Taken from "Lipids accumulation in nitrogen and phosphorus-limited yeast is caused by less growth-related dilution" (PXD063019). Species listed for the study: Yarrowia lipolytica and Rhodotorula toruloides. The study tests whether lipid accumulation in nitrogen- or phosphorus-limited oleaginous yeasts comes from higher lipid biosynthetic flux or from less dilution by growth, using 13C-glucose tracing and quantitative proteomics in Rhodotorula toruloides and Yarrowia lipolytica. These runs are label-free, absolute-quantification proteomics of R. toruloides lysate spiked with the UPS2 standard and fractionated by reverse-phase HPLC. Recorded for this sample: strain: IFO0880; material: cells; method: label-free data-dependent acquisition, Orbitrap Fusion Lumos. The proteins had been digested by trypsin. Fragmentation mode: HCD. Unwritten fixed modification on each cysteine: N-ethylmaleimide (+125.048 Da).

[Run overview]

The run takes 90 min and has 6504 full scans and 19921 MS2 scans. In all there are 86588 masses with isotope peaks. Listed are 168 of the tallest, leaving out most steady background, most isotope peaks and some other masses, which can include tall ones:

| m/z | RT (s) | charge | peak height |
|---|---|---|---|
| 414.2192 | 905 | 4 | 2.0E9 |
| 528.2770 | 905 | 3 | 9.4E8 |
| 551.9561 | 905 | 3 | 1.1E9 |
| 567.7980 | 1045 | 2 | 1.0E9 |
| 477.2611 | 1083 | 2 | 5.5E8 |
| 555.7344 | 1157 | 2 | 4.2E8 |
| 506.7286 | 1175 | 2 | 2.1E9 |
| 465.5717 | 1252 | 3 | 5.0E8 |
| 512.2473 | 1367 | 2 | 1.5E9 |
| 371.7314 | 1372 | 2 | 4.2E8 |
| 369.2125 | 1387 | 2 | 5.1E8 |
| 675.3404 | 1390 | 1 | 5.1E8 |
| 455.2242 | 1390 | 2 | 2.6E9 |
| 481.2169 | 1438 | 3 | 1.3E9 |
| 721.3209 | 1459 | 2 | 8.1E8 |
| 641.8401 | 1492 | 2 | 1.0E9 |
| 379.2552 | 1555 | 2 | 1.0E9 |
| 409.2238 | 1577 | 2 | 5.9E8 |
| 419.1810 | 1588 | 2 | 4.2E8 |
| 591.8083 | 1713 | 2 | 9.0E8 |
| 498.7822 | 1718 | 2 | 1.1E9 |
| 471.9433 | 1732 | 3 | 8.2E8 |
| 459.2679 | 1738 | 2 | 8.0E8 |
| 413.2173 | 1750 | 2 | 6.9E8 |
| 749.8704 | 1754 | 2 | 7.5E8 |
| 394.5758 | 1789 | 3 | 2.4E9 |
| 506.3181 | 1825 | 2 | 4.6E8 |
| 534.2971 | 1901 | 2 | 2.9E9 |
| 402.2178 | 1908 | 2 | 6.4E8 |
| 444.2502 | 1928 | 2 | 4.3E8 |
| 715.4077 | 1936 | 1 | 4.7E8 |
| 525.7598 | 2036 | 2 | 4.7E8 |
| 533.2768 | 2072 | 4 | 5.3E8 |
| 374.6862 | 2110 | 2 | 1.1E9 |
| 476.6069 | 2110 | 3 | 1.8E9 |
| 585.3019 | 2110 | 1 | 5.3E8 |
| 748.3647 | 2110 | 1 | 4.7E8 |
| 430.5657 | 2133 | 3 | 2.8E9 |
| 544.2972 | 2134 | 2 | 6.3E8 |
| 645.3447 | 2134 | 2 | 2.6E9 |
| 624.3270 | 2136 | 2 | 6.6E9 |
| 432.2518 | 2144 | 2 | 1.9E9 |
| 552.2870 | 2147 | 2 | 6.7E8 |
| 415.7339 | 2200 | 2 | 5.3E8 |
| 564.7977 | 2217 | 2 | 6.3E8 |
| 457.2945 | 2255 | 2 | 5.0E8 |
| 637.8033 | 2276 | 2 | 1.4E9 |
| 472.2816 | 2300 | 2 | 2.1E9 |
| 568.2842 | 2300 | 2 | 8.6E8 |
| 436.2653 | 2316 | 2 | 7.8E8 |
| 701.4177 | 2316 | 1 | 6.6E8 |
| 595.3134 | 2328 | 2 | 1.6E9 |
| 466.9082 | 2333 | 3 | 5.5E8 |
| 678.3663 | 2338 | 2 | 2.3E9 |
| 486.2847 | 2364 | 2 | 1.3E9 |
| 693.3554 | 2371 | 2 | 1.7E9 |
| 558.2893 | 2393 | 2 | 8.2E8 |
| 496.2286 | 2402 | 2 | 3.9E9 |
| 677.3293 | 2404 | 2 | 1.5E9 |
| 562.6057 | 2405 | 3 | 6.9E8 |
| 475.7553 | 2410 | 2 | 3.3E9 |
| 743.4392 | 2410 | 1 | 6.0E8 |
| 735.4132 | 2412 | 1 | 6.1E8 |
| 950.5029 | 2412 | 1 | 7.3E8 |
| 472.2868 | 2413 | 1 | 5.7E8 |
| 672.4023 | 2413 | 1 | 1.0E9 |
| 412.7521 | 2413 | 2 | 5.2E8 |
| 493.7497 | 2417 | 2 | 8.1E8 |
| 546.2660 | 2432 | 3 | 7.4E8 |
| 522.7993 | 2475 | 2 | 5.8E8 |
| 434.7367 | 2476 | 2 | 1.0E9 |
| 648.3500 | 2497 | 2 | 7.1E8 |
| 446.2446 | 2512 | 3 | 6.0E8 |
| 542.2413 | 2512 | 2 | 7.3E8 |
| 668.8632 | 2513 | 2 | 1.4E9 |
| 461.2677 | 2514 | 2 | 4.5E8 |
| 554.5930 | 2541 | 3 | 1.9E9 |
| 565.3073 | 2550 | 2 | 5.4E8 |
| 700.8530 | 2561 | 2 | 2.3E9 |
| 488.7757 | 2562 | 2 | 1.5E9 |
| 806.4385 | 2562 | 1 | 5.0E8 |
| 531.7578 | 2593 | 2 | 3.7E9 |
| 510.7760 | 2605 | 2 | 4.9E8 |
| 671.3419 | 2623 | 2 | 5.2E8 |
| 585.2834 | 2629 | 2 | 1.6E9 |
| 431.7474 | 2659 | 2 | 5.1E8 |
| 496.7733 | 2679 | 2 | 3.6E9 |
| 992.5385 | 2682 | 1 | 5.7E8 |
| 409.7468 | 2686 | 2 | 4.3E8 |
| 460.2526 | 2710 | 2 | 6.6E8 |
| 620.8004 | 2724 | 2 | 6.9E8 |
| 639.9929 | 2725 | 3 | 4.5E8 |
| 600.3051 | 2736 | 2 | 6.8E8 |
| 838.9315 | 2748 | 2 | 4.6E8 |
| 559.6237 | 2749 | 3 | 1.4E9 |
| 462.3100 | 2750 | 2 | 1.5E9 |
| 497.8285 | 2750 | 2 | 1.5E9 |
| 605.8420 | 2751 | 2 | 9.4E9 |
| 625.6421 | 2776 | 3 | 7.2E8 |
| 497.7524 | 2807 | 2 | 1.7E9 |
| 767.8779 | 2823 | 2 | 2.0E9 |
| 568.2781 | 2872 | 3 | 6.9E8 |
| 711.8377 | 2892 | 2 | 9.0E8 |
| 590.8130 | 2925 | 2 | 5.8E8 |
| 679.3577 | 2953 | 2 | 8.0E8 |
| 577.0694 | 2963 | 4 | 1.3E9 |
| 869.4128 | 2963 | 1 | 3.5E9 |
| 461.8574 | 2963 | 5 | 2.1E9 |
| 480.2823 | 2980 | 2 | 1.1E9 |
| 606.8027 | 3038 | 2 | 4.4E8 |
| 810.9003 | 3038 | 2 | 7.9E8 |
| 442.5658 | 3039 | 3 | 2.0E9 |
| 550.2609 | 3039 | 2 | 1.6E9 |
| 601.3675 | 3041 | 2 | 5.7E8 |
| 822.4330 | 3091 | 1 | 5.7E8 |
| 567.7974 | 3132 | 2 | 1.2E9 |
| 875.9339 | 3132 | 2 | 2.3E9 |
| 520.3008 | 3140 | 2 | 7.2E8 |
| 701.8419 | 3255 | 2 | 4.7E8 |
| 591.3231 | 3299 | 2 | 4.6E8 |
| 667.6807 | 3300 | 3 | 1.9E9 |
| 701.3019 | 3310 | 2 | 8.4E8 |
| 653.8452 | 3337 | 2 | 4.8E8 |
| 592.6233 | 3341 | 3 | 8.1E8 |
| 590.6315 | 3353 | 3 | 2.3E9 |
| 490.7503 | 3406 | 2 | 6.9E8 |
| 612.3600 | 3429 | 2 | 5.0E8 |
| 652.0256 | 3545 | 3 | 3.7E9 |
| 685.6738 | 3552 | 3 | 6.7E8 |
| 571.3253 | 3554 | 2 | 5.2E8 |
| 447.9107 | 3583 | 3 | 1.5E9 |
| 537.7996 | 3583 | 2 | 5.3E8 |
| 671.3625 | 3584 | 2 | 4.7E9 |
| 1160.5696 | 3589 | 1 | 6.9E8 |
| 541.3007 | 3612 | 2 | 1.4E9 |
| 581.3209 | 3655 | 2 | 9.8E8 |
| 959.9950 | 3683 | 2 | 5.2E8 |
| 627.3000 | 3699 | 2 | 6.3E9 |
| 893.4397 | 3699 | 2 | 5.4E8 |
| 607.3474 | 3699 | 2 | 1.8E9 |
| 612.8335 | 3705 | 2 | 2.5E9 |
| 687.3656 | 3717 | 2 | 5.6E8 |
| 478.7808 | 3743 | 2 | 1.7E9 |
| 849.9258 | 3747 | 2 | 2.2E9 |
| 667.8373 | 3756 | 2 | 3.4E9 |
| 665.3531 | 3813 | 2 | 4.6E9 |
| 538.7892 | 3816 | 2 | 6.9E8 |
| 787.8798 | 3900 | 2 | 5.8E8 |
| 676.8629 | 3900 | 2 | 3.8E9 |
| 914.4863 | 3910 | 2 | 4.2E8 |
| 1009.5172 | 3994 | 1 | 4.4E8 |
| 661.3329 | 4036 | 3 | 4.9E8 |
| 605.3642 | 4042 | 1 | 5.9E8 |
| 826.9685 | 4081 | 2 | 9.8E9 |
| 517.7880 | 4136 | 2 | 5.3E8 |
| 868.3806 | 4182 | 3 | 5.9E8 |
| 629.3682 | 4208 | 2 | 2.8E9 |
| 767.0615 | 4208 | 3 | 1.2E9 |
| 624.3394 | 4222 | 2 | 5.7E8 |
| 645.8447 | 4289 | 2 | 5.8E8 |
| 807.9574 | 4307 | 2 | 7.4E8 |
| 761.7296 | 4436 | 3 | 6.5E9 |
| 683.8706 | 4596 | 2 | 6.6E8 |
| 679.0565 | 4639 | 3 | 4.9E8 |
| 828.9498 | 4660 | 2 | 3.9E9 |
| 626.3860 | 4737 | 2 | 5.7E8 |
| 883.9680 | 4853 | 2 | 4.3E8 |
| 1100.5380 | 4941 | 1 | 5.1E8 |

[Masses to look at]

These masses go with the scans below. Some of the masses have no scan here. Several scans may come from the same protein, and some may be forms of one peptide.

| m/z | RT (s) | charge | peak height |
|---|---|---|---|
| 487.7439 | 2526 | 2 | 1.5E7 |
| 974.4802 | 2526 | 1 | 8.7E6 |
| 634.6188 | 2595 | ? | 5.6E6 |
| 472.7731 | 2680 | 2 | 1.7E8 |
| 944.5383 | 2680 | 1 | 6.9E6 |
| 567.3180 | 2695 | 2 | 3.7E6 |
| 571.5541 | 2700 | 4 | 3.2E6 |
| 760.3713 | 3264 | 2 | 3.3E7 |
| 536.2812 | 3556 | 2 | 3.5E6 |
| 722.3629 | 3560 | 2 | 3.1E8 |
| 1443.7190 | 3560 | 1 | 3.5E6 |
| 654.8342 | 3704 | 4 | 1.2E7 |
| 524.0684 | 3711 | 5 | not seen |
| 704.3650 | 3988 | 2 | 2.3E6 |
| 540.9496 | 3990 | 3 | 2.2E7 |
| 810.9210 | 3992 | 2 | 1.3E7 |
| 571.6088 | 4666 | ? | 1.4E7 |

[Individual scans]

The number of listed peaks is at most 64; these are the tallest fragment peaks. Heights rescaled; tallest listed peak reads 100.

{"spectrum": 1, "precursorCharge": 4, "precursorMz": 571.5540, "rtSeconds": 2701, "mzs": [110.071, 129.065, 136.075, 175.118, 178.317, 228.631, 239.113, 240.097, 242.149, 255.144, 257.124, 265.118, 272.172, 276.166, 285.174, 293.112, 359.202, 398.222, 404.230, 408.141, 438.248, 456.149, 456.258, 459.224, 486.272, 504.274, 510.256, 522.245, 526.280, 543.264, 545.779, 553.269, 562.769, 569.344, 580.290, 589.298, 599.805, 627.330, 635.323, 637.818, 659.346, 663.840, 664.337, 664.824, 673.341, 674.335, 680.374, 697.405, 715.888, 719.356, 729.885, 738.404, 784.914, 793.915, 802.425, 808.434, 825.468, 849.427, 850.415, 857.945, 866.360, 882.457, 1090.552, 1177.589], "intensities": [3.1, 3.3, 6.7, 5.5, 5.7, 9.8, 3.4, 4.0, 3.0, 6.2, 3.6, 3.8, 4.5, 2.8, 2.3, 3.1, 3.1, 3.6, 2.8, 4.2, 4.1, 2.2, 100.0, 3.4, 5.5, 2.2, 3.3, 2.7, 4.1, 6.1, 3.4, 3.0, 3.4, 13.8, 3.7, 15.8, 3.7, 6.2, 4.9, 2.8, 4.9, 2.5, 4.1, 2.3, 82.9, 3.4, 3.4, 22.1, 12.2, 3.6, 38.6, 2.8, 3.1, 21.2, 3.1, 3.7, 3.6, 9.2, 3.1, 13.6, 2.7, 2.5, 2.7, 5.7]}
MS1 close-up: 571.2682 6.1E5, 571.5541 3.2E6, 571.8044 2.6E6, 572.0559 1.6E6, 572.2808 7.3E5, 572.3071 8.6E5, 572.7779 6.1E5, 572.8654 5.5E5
Leading candidate: LFHQTPSAHASPAIQQLPSPR 99%
Fragment matches: 110.07 is imm H | 175.12 is y(1) | 228.63 is y(4)++ | 255.14 is y(2)-NH3 | 272.17 is y(2) | 276.17 is y(5)-H2O++ | 285.17 is y(5)++ | 359.20 is y(3) | 398.22 is b(3) | 404.23 is y(7)-H2O++ | 438.25 is y(4)-H2O | 456.26 is y(4) | 510.26 is b(9)++ | 526.28 is b(4) | 545.78 is b(10)++ | 569.34 is y(5) | 580.29 is b(11)-H2O++ | 589.30 is b(11)++ | 627.33 is b(5) | 637.82 is b(12)++ | 664.34 is b(13)-H2O++ | 664.82 is b(13)-NH3++ | 673.34 is b(13)++ | 680.37 is y(6)-NH3 | 697.41 is y(6) | 729.89 is b(14)++ | 784.91 is b(15)-H2O++ | 793.92 is b(15)++ | 808.43 is y(7)-NH3 | 825.47 is y(7) | 849.43 is b(16)-NH3++ | 857.95 is b(16)++ | 882.46 is b(8) | 1090.55 is b(10) | 1177.59 is b(11)

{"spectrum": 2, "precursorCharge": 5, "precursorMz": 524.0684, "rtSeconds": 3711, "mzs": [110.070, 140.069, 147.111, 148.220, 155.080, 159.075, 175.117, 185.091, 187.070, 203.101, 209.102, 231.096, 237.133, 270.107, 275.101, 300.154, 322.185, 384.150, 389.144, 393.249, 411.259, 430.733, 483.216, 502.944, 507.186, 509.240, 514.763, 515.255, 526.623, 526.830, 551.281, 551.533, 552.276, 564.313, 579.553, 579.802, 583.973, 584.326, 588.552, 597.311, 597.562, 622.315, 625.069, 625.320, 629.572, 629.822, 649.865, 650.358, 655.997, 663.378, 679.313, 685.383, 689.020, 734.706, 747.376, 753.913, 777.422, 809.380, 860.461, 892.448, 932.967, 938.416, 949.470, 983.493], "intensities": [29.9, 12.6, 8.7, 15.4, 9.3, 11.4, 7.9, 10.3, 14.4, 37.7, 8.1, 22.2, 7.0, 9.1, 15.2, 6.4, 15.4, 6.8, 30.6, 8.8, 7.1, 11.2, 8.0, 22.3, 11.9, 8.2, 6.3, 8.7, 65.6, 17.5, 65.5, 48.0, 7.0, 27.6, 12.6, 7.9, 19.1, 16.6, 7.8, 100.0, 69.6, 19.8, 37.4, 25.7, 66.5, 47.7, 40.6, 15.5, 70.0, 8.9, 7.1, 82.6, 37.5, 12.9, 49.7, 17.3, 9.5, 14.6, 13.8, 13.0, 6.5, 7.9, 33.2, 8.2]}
Leading candidate: TEALHVTDGDAHAMDVAVLERPLR 99%
Fragment matches: 110.07 is imm H | 175.12 is y(1) | 203.10 is a(2) | 231.10 is b(2) | 322.19 is internal-ALH | 502.94 is y(13)+++ | 526.62 is y(14)+++ | 526.83 is y(9)++ | 552.28 is b(5) | 583.97 is y(16)+++ | 622.32 is y(17)+++ | 649.87 is y(11)++ | 656.00 is y(18)+++ | 685.38 is y(12)++ | 689.02 is y(19)+++ | 734.71 is y(20)+++ | 753.91 is y(13)++ | 932.97 is y(17)++ | 983.49 is y(18)++

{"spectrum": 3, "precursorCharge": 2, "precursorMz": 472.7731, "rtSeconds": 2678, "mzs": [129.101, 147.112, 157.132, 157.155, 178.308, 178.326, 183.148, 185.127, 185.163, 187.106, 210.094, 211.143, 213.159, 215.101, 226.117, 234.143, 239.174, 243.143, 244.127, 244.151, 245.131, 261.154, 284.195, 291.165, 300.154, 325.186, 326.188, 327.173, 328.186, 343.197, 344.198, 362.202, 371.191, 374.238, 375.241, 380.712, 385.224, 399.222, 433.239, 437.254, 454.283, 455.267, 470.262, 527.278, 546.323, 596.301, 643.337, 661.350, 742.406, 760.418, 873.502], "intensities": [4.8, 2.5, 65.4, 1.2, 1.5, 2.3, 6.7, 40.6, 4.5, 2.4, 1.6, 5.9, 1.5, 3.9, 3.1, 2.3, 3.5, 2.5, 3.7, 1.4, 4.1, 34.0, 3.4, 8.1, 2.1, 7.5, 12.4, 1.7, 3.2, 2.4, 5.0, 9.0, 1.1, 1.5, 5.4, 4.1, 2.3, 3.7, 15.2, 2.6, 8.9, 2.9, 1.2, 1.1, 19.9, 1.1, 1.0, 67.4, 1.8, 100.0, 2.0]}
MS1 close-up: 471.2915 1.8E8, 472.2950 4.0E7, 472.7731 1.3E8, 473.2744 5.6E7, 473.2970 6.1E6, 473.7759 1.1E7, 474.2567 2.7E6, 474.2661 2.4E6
Leading candidate: ALVDIAAGSK 99%
Fragment matches: 129.10 is y(1)-H2O | 147.11 is y(1) | 157.13 is a(2) | 185.13 is b(2) | 185.16 is internal-LV-CO | 187.11 is internal-VD-CO | 213.16 is internal-LV | 215.10 is internal-VD | 234.14 is y(2) | 284.20 is b(3) | 291.17 is y(3) | 300.15 is internal-DIA | 328.19 is internal-LVD | 362.20 is y(4) | 371.19 is internal-DIAA | 380.71 is y(8)++ | 399.22 is b(4) | 433.24 is y(5) | 437.25 is y(9)++ | 546.32 is y(6) | 643.34 is y(7)-H2O | 661.35 is y(7) | 742.41 is y(8)-H2O | 760.42 is y(8) | 873.50 is y(9)

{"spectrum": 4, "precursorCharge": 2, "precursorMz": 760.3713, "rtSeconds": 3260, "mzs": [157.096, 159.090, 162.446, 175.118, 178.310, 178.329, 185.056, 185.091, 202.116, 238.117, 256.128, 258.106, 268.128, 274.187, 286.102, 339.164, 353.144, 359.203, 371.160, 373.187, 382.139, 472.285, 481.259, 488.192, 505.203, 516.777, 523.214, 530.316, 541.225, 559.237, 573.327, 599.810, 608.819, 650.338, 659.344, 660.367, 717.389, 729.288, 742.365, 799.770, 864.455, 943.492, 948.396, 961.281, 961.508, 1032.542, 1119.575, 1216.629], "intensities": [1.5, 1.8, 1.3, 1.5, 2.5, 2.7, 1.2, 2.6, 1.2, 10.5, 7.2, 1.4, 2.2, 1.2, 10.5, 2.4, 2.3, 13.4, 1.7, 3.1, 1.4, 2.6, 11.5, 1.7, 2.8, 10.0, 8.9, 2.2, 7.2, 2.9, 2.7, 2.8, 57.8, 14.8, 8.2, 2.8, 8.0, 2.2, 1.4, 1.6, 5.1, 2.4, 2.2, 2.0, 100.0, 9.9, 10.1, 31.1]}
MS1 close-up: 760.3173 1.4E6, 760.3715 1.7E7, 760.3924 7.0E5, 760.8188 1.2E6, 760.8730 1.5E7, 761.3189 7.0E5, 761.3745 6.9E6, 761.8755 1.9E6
Leading candidate: DSTPSAPFGSTLPSR 99%
Fragment matches: 157.10 is internal-PS-CO | 175.12 is y(1) | 185.06 is b(2)-H2O | 185.09 is internal-PS | 238.12 is internal-PSA-H2O | 256.13 is internal-PSA | 286.10 is b(3)-H2O | 359.20 is y(3) | 373.19 is internal-APFG | 472.29 is y(4) | 481.26 is y(9)++ | 488.19 is b(5) | 516.78 is y(10)++ | 541.23 is b(6)-H2O | 559.24 is b(6) | 573.33 is y(5) | 599.81 is y(12)-H2O++ | 608.82 is y(12)++ | 650.34 is y(13)-H2O++ | 659.34 is y(13)++ | 660.37 is y(6) | 717.39 is y(7) | 864.46 is y(8) | 943.49 is y(9)-H2O | 961.51 is y(9) | 1032.54 is y(10) | 1119.58 is y(11) | 1216.63 is y(12)

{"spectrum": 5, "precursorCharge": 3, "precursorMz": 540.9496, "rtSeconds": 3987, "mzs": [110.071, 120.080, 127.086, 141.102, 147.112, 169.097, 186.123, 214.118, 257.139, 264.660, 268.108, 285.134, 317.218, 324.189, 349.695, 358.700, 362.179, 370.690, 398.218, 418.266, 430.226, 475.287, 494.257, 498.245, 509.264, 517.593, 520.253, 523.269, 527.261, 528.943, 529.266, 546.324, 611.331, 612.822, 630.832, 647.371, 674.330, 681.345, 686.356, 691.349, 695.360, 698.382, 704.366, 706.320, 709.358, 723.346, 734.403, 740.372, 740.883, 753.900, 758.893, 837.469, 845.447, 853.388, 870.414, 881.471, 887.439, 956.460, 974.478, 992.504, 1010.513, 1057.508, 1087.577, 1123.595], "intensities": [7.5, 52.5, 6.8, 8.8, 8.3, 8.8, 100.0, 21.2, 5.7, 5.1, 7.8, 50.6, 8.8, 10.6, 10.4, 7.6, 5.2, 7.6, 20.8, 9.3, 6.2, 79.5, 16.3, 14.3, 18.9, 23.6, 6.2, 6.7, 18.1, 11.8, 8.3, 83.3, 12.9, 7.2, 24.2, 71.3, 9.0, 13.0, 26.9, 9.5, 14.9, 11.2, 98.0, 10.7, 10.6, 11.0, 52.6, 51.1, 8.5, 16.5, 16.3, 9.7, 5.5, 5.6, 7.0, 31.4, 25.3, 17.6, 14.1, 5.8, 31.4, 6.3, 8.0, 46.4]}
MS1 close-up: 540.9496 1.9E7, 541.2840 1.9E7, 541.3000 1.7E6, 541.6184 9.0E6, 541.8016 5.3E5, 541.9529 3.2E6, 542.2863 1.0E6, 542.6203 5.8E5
Leading candidate: NVFHIEFSTAGTGLK 99%
Fragment matches: 110.07 is imm H | 120.08 is imm F | 147.11 is y(1) | 186.12 is a(2) | 214.12 is b(2) | 257.14 is internal-FH-CO | 264.66 is y(6)-H2O++ | 285.13 is internal-FH | 317.22 is y(3) | 324.19 is y(7)++ | 358.70 is y(8)-H2O++ | 362.18 is b(6)-NH3++ | 370.69 is b(6)++ | 398.22 is internal-FHI | 418.27 is y(4) | 475.29 is y(5) | 498.25 is b(4) | 527.26 is internal-FHIE | 546.32 is y(6) | 611.33 is b(5) | 630.83 is y(12)++ | 647.37 is y(7) | 695.36 is y(13)-H2O++ | 704.37 is y(13)++ | 723.35 is b(6)-NH3 | 734.40 is y(8) | 740.37 is b(6) | 753.90 is y(14)++ | 870.41 is b(7)-NH3 | 881.47 is y(9) | 887.44 is b(7) | 956.46 is b(8)-H2O | 974.48 is b(8) | 992.50 is y(10)-H2O | 1010.51 is y(10) | 1057.51 is b(9)-H2O | 1123.60 is y(11)

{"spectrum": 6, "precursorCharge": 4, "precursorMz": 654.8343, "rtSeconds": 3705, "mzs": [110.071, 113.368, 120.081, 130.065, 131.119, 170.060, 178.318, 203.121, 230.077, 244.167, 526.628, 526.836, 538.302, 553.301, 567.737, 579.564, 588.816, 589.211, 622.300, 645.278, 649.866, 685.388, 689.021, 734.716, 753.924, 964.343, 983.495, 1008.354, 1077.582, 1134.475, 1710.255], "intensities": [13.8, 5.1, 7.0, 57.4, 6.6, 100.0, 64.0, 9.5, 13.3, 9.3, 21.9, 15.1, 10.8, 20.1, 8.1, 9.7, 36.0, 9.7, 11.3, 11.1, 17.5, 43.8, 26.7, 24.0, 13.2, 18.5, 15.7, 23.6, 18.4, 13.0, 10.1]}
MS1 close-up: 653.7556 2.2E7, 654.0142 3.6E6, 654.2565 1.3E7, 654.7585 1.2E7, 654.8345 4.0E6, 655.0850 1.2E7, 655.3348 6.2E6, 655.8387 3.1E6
Same neutral mass as scan 2, at another charge and at about the same time. Recurring here: that scan's y(9)++, y(11)++, y(12)++, y(13)++, y(14)+++, y(18)++, y(19)+++ and y(20)+++.
Leading candidate: TEALHVTDGDAHAMDVAVLERPLR 90%
Fragment matches: 110.07 is imm H | 526.63 is y(14)+++ | 526.84 is y(9)++ | 649.87 is y(11)++ | 685.39 is y(12)++ | 689.02 is y(19)+++ | 734.72 is y(20)+++ | 753.92 is y(13)++ | 983.50 is y(18)++

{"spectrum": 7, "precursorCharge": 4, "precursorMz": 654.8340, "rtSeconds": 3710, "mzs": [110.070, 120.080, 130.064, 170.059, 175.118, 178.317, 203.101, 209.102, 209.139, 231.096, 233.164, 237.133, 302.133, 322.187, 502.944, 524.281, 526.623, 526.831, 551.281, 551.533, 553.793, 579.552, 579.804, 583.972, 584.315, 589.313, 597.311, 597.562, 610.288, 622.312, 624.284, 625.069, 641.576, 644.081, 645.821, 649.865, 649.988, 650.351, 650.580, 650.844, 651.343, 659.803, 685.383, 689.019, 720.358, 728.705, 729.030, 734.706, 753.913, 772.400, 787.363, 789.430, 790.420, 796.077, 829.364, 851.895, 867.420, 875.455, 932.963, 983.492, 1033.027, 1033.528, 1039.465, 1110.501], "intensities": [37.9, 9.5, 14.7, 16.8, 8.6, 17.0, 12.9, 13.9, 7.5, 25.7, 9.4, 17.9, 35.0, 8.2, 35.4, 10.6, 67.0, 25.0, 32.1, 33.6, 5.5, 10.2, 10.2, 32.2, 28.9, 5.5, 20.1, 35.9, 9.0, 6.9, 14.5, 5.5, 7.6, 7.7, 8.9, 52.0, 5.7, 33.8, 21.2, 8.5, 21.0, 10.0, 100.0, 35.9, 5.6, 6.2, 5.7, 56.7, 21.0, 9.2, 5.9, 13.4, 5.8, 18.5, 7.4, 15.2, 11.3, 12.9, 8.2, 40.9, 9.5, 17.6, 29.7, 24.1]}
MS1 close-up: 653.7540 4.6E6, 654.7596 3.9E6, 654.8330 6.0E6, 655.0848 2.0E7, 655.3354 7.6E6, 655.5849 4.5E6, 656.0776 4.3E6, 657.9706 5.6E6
Same precursor as scan 6 and at about the same time. The peaks in common include scan 6's y(9)++, y(11)++, y(12)++, y(13)++, y(14)+++, y(18)++, y(19)+++ and y(20)+++.
Leading candidate: TEALHVTDGDAHAMDVAVLERPLR 99%
Fragment matches: 110.07 is imm H | 175.12 is y(1) | 203.10 is a(2) | 209.10 is internal-AH | 209.14 is internal-HV-CO | 231.10 is b(2) | 237.13 is internal-HV | 302.13 is b(3) | 322.19 is internal-ALH | 502.94 is y(13)+++ | 526.62 is y(14)+++ | 526.83 is y(9)++ | 579.55 is y(21)++++ | 579.80 is y(21)++++ isotope | 583.97 is y(16)+++ | 597.31 is y(22)++++ | 597.56 is y(22)++++ isotope | 622.31 is y(17)+++ | 624.28 is b(12)++ | 649.87 is y(11)++ | 650.58 is precursor-NH3++++ | 651.34 is b(6) | 659.80 is b(13)++ | 685.38 is y(12)++ | 689.02 is y(19)+++ | 734.71 is y(20)+++ | 753.91 is y(13)++ | 772.40 is y(21)+++ | 789.43 is y(14)++ | 796.08 is y(22)+++ | 867.42 is b(8) | 875.46 is y(16)++ | 932.96 is y(17)++ | 983.49 is y(18)++ | 1033.03 is y(19)++ | 1033.53 is y(19)++ isotope | 1039.47 is b(10) | 1110.50 is b(11)

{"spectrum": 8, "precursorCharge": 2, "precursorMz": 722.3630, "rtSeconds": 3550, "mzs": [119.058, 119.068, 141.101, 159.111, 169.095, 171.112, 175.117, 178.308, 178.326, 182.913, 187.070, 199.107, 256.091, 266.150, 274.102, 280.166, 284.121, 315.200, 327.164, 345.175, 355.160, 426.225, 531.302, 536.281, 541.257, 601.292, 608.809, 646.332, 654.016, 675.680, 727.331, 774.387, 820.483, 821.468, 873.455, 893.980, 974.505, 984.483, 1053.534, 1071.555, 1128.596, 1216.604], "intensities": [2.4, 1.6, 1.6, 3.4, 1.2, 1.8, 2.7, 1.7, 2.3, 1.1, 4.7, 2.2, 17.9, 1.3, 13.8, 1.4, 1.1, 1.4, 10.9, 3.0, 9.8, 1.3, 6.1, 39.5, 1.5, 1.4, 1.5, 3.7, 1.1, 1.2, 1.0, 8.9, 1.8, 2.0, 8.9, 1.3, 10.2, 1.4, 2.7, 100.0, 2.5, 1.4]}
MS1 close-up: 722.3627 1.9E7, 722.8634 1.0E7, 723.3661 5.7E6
Leading candidate: ADSVPTVQDWAVR 99%
Fragment matches: 171.11 is internal-AV | 175.12 is y(1) | 187.07 is b(2) | 199.11 is internal-PT | 256.09 is b(3)-H2O | 274.10 is b(3) | 355.16 is b(4)-H2O | 531.30 is y(4) | 536.28 is y(9)++ | 541.26 is internal-PTVQD | 646.33 is y(5) | 774.39 is y(6) | 873.46 is y(7) | 974.51 is y(8) | 1053.53 is y(9)-H2O | 1071.56 is y(9)

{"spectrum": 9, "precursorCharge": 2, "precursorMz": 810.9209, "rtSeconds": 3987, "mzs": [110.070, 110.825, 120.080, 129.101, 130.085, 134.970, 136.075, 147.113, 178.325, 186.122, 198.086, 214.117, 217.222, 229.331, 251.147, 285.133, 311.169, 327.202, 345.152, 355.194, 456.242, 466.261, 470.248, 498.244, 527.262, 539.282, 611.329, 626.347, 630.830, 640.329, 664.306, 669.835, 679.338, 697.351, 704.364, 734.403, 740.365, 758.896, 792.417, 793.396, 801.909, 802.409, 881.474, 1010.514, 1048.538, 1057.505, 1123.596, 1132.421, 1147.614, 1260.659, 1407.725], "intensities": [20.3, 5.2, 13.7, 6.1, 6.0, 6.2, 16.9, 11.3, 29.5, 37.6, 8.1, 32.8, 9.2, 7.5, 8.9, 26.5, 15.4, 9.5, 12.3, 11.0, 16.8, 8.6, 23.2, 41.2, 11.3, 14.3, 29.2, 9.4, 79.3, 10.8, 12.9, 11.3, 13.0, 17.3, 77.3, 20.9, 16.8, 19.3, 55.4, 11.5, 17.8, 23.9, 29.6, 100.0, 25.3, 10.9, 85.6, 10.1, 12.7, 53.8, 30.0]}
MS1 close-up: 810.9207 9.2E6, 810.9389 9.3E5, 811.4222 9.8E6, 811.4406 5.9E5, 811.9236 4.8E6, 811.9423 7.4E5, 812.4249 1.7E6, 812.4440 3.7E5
Same neutral mass as scan 5, at another charge and at about the same time. The peaks in common include scan 5's b(6), y(1), y(8), y(9), y(10), y(11), y(12)++ and y(13)++.
Leading candidate: NVFHIEFSTAGTGLK 99%
Fragment matches: 110.07 is imm H | 120.08 is imm F | 129.10 is y(1)-H2O | 130.09 is y(1)-NH3 | 147.11 is y(1) | 186.12 is a(2) | 214.12 is b(2) | 251.15 is internal-HI | 285.13 is internal-FH | 470.25 is a(4) | 498.24 is b(4) | 527.26 is internal-FHIE | 611.33 is b(5) | 630.83 is y(12)++ | 704.36 is y(13)++ | 734.40 is y(8) | 740.37 is b(6) | 801.91 is precursor-H2O++ | 802.41 is precursor-NH3++ | 881.47 is y(9) | 1010.51 is y(10) | 1057.51 is b(9)-H2O | 1123.60 is y(11) | 1260.66 is y(12) | 1407.73 is y(13)

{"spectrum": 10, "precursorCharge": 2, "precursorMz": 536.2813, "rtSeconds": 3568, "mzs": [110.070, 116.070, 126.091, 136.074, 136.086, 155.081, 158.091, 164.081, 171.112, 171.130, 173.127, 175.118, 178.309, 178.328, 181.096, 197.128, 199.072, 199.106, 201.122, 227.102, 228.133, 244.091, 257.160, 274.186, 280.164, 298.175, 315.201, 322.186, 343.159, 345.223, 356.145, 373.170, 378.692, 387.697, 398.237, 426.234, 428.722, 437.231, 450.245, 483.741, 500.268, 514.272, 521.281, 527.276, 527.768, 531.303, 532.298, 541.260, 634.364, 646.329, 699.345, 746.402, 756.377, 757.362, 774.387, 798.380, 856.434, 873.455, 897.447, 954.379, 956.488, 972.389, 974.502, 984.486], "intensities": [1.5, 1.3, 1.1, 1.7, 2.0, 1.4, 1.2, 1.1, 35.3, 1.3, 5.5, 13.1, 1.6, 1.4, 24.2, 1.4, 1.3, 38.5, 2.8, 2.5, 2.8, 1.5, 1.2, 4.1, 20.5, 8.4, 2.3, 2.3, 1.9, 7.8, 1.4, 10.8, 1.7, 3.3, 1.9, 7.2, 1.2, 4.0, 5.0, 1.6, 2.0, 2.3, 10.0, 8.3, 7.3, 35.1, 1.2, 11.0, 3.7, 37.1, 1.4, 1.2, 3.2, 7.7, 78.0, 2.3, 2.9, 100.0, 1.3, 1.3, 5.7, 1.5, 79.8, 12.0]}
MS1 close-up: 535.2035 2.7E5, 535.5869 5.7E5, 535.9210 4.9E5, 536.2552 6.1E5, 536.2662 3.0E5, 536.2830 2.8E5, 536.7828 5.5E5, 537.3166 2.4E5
Relative to scan 8, the neutral mass is about 372.16 Da lighter. Shared peaks include scan 8's y(1), y(4), y(5), y(6), y(7) and y(8).
Leading candidate: PTVQDWAVR 99%
Fragment matches: 158.09 is y(1)-NH3 | 171.11 is a(2) | 173.13 is internal-TV-CO | 175.12 is y(1) | 181.10 is b(2)-H2O | 199.11 is b(2) | 201.12 is internal-TV | 228.13 is internal-VQ | 244.09 is internal-QD | 257.16 is y(2)-NH3 | 274.19 is y(2) | 280.16 is b(3)-H2O | 298.18 is b(3) | 343.16 is internal-VQD | 345.22 is y(3) | 378.69 is y(6)-H2O++ | 387.70 is y(6)++ | 398.24 is a(4) | 426.23 is b(4) | 428.72 is y(7)-NH3++ | 437.23 is y(7)++ | 514.27 is y(4)-NH3 | 527.28 is precursor-H2O++ | 527.77 is precursor-NH3++ | 531.30 is y(4) | 541.26 is b(5) | 646.33 is y(5) | 756.38 is y(6)-H2O | 757.36 is y(6)-NH3 | 774.39 is y(6) | 798.38 is b(7) | 856.43 is y(7)-NH3 | 873.46 is y(7) | 897.45 is b(8) | 956.49 is y(8)-H2O | 974.50 is y(8)

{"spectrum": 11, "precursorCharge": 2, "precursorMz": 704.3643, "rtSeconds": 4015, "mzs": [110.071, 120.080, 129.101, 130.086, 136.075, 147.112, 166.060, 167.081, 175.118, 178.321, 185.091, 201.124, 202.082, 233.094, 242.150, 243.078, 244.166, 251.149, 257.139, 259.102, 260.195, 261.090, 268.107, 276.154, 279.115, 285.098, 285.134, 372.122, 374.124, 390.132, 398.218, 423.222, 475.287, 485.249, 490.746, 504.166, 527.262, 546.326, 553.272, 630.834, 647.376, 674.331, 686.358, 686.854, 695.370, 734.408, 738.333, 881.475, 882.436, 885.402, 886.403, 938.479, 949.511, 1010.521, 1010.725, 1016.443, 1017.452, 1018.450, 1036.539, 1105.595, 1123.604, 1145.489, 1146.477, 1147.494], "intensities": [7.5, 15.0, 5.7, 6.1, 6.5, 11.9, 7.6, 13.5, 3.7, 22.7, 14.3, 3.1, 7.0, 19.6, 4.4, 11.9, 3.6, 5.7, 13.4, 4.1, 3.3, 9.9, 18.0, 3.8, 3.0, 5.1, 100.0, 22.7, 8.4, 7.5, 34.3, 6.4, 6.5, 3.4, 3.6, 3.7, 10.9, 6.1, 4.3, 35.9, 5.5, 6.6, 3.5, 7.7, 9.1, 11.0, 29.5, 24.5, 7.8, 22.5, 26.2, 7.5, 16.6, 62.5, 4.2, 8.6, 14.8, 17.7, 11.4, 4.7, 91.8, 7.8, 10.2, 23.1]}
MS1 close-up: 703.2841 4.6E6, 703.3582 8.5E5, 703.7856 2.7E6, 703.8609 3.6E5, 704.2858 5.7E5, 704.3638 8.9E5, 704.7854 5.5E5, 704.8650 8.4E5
Compared with scan 5, this peptide measures about 213.11 Da lighter. The peaks in common include scan 5's y(5), y(6), y(7), y(8), y(9), y(10), y(11) and y(12)++. Shifted by that mass: scan 5's b(4) to 285.13 (b(2) here), b(5) to 398.22 (b(3) here), b(6) to 527.26 (b(4) here), b(7) to 674.33 (b(5) here).
Leading candidate: FHIEFSTAGTGLK 99%
Fragment matches: 110.07 is imm H | 120.08 is imm F | 129.10 is y(1)-H2O | 130.09 is y(1)-NH3 | 147.11 is y(1) | 251.15 is internal-HI | 257.14 is a(2) | 260.20 is y(2) | 285.13 is b(2) | 398.22 is b(3) | 475.29 is y(5) | 527.26 is b(4) | 546.33 is y(6) | 630.83 is y(12)++ | 647.38 is y(7) | 674.33 is b(5) | 695.37 is precursor-H2O++ | 734.41 is y(8) | 881.48 is y(9) | 1010.52 is y(10) | 1105.60 is y(11)-H2O | 1123.60 is y(11)

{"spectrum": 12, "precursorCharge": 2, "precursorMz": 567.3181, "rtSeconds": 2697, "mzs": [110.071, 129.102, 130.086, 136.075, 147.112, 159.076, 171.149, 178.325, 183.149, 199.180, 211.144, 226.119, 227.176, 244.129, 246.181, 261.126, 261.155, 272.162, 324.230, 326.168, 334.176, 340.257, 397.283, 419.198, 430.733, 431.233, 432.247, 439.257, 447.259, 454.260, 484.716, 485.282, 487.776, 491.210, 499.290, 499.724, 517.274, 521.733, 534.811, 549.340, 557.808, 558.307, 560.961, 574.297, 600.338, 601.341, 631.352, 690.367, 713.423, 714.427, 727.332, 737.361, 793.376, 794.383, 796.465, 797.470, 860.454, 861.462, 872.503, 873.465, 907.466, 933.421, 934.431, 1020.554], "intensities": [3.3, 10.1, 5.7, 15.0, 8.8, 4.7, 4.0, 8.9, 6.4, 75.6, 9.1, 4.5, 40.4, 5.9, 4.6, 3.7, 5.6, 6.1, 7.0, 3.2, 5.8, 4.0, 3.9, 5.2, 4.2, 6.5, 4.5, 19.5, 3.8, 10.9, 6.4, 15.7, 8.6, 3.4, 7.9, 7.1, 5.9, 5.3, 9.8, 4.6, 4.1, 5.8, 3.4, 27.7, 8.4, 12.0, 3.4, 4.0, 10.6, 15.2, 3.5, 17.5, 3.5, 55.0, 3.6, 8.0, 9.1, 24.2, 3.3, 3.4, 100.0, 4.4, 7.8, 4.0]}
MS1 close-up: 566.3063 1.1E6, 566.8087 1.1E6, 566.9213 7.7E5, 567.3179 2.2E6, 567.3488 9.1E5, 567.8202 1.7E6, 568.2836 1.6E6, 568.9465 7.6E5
Leading candidate: LILGYGGAQNK 99%
Fragment matches: 129.10 is y(1)-H2O | 130.09 is y(1)-NH3 | 136.08 is imm Y | 147.11 is y(1) | 199.18 is a(2) | 227.18 is b(2) | 244.13 is y(2)-NH3 | 261.16 is y(2) | 334.18 is internal-LGY | 340.26 is b(3) | 397.28 is b(4) | 447.26 is internal-ILGY | 517.27 is y(5) | 574.30 is y(6) | 737.36 is y(7) | 794.38 is y(8) | 907.47 is y(9) | 1020.55 is y(10)

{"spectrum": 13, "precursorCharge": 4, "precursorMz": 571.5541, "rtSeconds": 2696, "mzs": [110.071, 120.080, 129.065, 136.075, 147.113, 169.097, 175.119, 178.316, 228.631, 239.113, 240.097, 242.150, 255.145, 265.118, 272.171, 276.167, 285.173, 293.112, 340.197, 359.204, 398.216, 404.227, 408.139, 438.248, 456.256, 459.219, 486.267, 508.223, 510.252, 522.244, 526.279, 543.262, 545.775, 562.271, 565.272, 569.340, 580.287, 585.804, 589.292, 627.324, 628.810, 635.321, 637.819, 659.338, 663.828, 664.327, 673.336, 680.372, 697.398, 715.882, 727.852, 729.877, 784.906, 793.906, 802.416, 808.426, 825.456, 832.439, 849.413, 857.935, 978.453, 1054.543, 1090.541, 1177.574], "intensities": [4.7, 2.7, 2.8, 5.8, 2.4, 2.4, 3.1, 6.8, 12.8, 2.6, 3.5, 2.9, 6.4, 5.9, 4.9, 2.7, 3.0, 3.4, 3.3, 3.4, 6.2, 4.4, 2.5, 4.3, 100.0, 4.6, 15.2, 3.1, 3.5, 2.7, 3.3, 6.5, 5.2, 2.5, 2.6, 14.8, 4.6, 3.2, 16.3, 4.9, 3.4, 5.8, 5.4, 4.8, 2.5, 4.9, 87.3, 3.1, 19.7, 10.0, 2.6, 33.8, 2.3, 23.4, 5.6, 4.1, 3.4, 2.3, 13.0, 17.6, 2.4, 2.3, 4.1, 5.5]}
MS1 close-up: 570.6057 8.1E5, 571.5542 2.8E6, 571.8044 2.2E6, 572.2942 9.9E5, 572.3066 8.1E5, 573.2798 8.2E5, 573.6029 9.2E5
The same precursor as scan 1 and at about the same time. Recurring here: scan 1's y(2), y(3), y(4), y(4)++, y(5), y(5)++, y(6) and y(7).
Leading candidate: LFHQTPSAHASPAIQQLPSPR 99%
Fragment matches: 110.07 is imm H | 120.08 is imm F | 169.10 is internal-PA | 175.12 is y(1) | 228.63 is y(4)++ | 242.15 is internal-IQ | 255.15 is y(2)-NH3 | 272.17 is y(2) | 276.17 is y(5)-H2O++ | 285.17 is y(5)++ | 340.20 is y(6)-H2O++ | 359.20 is y(3) | 398.22 is b(3) | 404.23 is y(7)-H2O++ | 438.25 is y(4)-H2O | 456.26 is y(4) | 510.25 is b(9)++ | 526.28 is b(4) | 545.78 is b(10)++ | 569.34 is y(5) | 580.29 is b(11)-H2O++ | 589.29 is b(11)++ | 627.32 is b(5) | 628.81 is b(12)-H2O++ | 637.82 is b(12)++ | 664.33 is b(13)-H2O++ | 673.34 is b(13)++ | 680.37 is y(6)-NH3 | 697.40 is y(6) | 729.88 is b(14)++ | 784.91 is b(15)-H2O++ | 793.91 is b(15)++ | 808.43 is y(7)-NH3 | 825.46 is y(7) | 857.94 is b(16)++ | 1090.54 is b(10) | 1177.57 is b(11)

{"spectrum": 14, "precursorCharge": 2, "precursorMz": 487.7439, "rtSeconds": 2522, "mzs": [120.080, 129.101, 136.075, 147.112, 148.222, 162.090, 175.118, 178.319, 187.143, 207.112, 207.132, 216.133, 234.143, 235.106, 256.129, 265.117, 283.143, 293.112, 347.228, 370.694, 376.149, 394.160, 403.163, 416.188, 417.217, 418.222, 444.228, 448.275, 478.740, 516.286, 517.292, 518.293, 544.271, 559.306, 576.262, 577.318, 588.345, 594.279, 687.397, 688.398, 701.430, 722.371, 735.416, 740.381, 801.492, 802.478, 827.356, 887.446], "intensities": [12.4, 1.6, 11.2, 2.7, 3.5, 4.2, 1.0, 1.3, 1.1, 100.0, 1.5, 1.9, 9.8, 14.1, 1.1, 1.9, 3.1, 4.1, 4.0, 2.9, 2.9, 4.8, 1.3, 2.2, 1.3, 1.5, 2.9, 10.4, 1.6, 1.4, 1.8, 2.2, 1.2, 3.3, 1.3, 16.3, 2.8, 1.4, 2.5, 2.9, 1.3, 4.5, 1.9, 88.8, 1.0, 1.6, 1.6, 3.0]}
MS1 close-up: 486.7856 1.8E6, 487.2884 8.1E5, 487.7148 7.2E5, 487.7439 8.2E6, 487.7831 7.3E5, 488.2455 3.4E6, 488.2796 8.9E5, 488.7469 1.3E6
Leading candidate: SFYETLSK 99%
Fragment matches: 120.08 is imm F | 129.10 is y(1)-H2O | 136.08 is imm Y | 147.11 is y(1) | 207.11 is a(2) | 216.13 is y(2)-H2O | 234.14 is y(2) | 235.11 is b(2) | 265.12 is internal-YE-CO | 293.11 is internal-YE | 347.23 is y(3) | 370.69 is y(6)++ | 376.15 is internal-YET-H2O | 394.16 is internal-YET | 444.23 is y(7)++ | 448.28 is y(4) | 478.74 is precursor-H2O++ | 559.31 is y(5)-H2O | 577.32 is y(5) | 722.37 is y(6)-H2O | 740.38 is y(6) | 887.45 is y(7)

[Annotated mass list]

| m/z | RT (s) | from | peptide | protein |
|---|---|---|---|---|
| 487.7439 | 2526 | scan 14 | SFYETLSK | assimilatory sulfite reductase (NADPH) (A0A2T0A0H7) |
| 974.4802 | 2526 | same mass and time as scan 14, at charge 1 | SFYETLSK | assimilatory sulfite reductase (NADPH) (A0A2T0A0H7) |
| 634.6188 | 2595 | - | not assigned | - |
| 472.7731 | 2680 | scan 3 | ALVDIAAGSK | assimilatory sulfite reductase (NADPH) (A0A2T0A0H7) |
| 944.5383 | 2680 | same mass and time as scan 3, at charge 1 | ALVDIAAGSK | assimilatory sulfite reductase (NADPH) (A0A2T0A0H7) |
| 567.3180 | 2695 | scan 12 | LILGYGGAQNK | BY PROTMAP: gi|342321352|gb|EGU13286.1| Enoyl-CoA hydratase/carnithine racemase [Rhodotorula glutinis ATCC 204091] (A0A0K3CJ86) |
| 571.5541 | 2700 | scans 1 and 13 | LFHQTPSAHASPAIQQLPSPR | BY PROTMAP: gi|342321352|gb|EGU13286.1| Enoyl-CoA hydratase/carnithine racemase [Rhodotorula glutinis ATCC 204091] (A0A0K3CJ86) |
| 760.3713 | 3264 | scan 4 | DSTPSAPFGSTLPSR | assimilatory sulfite reductase (NADPH) (A0A2T0A0H7) |
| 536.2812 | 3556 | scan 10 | PTVQDWAVR | assimilatory sulfite reductase (NADPH) (A0A2T0A0H7) |
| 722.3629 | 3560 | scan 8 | ADSVPTVQDWAVR | assimilatory sulfite reductase (NADPH) (A0A2T0A0H7) |
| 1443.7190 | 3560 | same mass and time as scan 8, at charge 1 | ADSVPTVQDWAVR | assimilatory sulfite reductase (NADPH) (A0A2T0A0H7) |
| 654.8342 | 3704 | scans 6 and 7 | TEALHVTDGDAHAMDVAVLERPLR | BY PROTMAP: gi|342321352|gb|EGU13286.1| Enoyl-CoA hydratase/carnithine racemase [Rhodotorula glutinis ATCC 204091] (A0A0K3CJ86) |
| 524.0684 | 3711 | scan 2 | TEALHVTDGDAHAMDVAVLERPLR | BY PROTMAP: gi|342321352|gb|EGU13286.1| Enoyl-CoA hydratase/carnithine racemase [Rhodotorula glutinis ATCC 204091] (A0A0K3CJ86) |
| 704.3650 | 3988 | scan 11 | FHIEFSTAGTGLK | assimilatory sulfite reductase (NADPH) (A0A2T0A0H7) |
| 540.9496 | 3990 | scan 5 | NVFHIEFSTAGTGLK | assimilatory sulfite reductase (NADPH) (A0A2T0A0H7) |
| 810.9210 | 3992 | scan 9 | NVFHIEFSTAGTGLK | assimilatory sulfite reductase (NADPH) (A0A2T0A0H7) |
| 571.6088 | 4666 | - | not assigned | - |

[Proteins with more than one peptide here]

- Scans 1, 2, 6, 7, 12 and 13: 3 peptides of BY PROTMAP: gi|342321352|gb|EGU13286.1| Enoyl-CoA hydratase/carnithine racemase [Rhodotorula glutinis ATCC 204091] (FGENESH: predicted gene_9.215, A0A0K3CJ86). These scans cover residues 329-339, 425-445 and 644-667 of its 913 residues.
- Scans 3, 4, 5, 8, 9, 10, 11 and 14: 7 peptides of assimilatory sulfite reductase (NADPH) (AAT19DRAFT_10374, A0A2T0A0H7). These scans cover residues 72-86, 367-379, 527-536, 718-732 and 798-805 of its 1427 residues.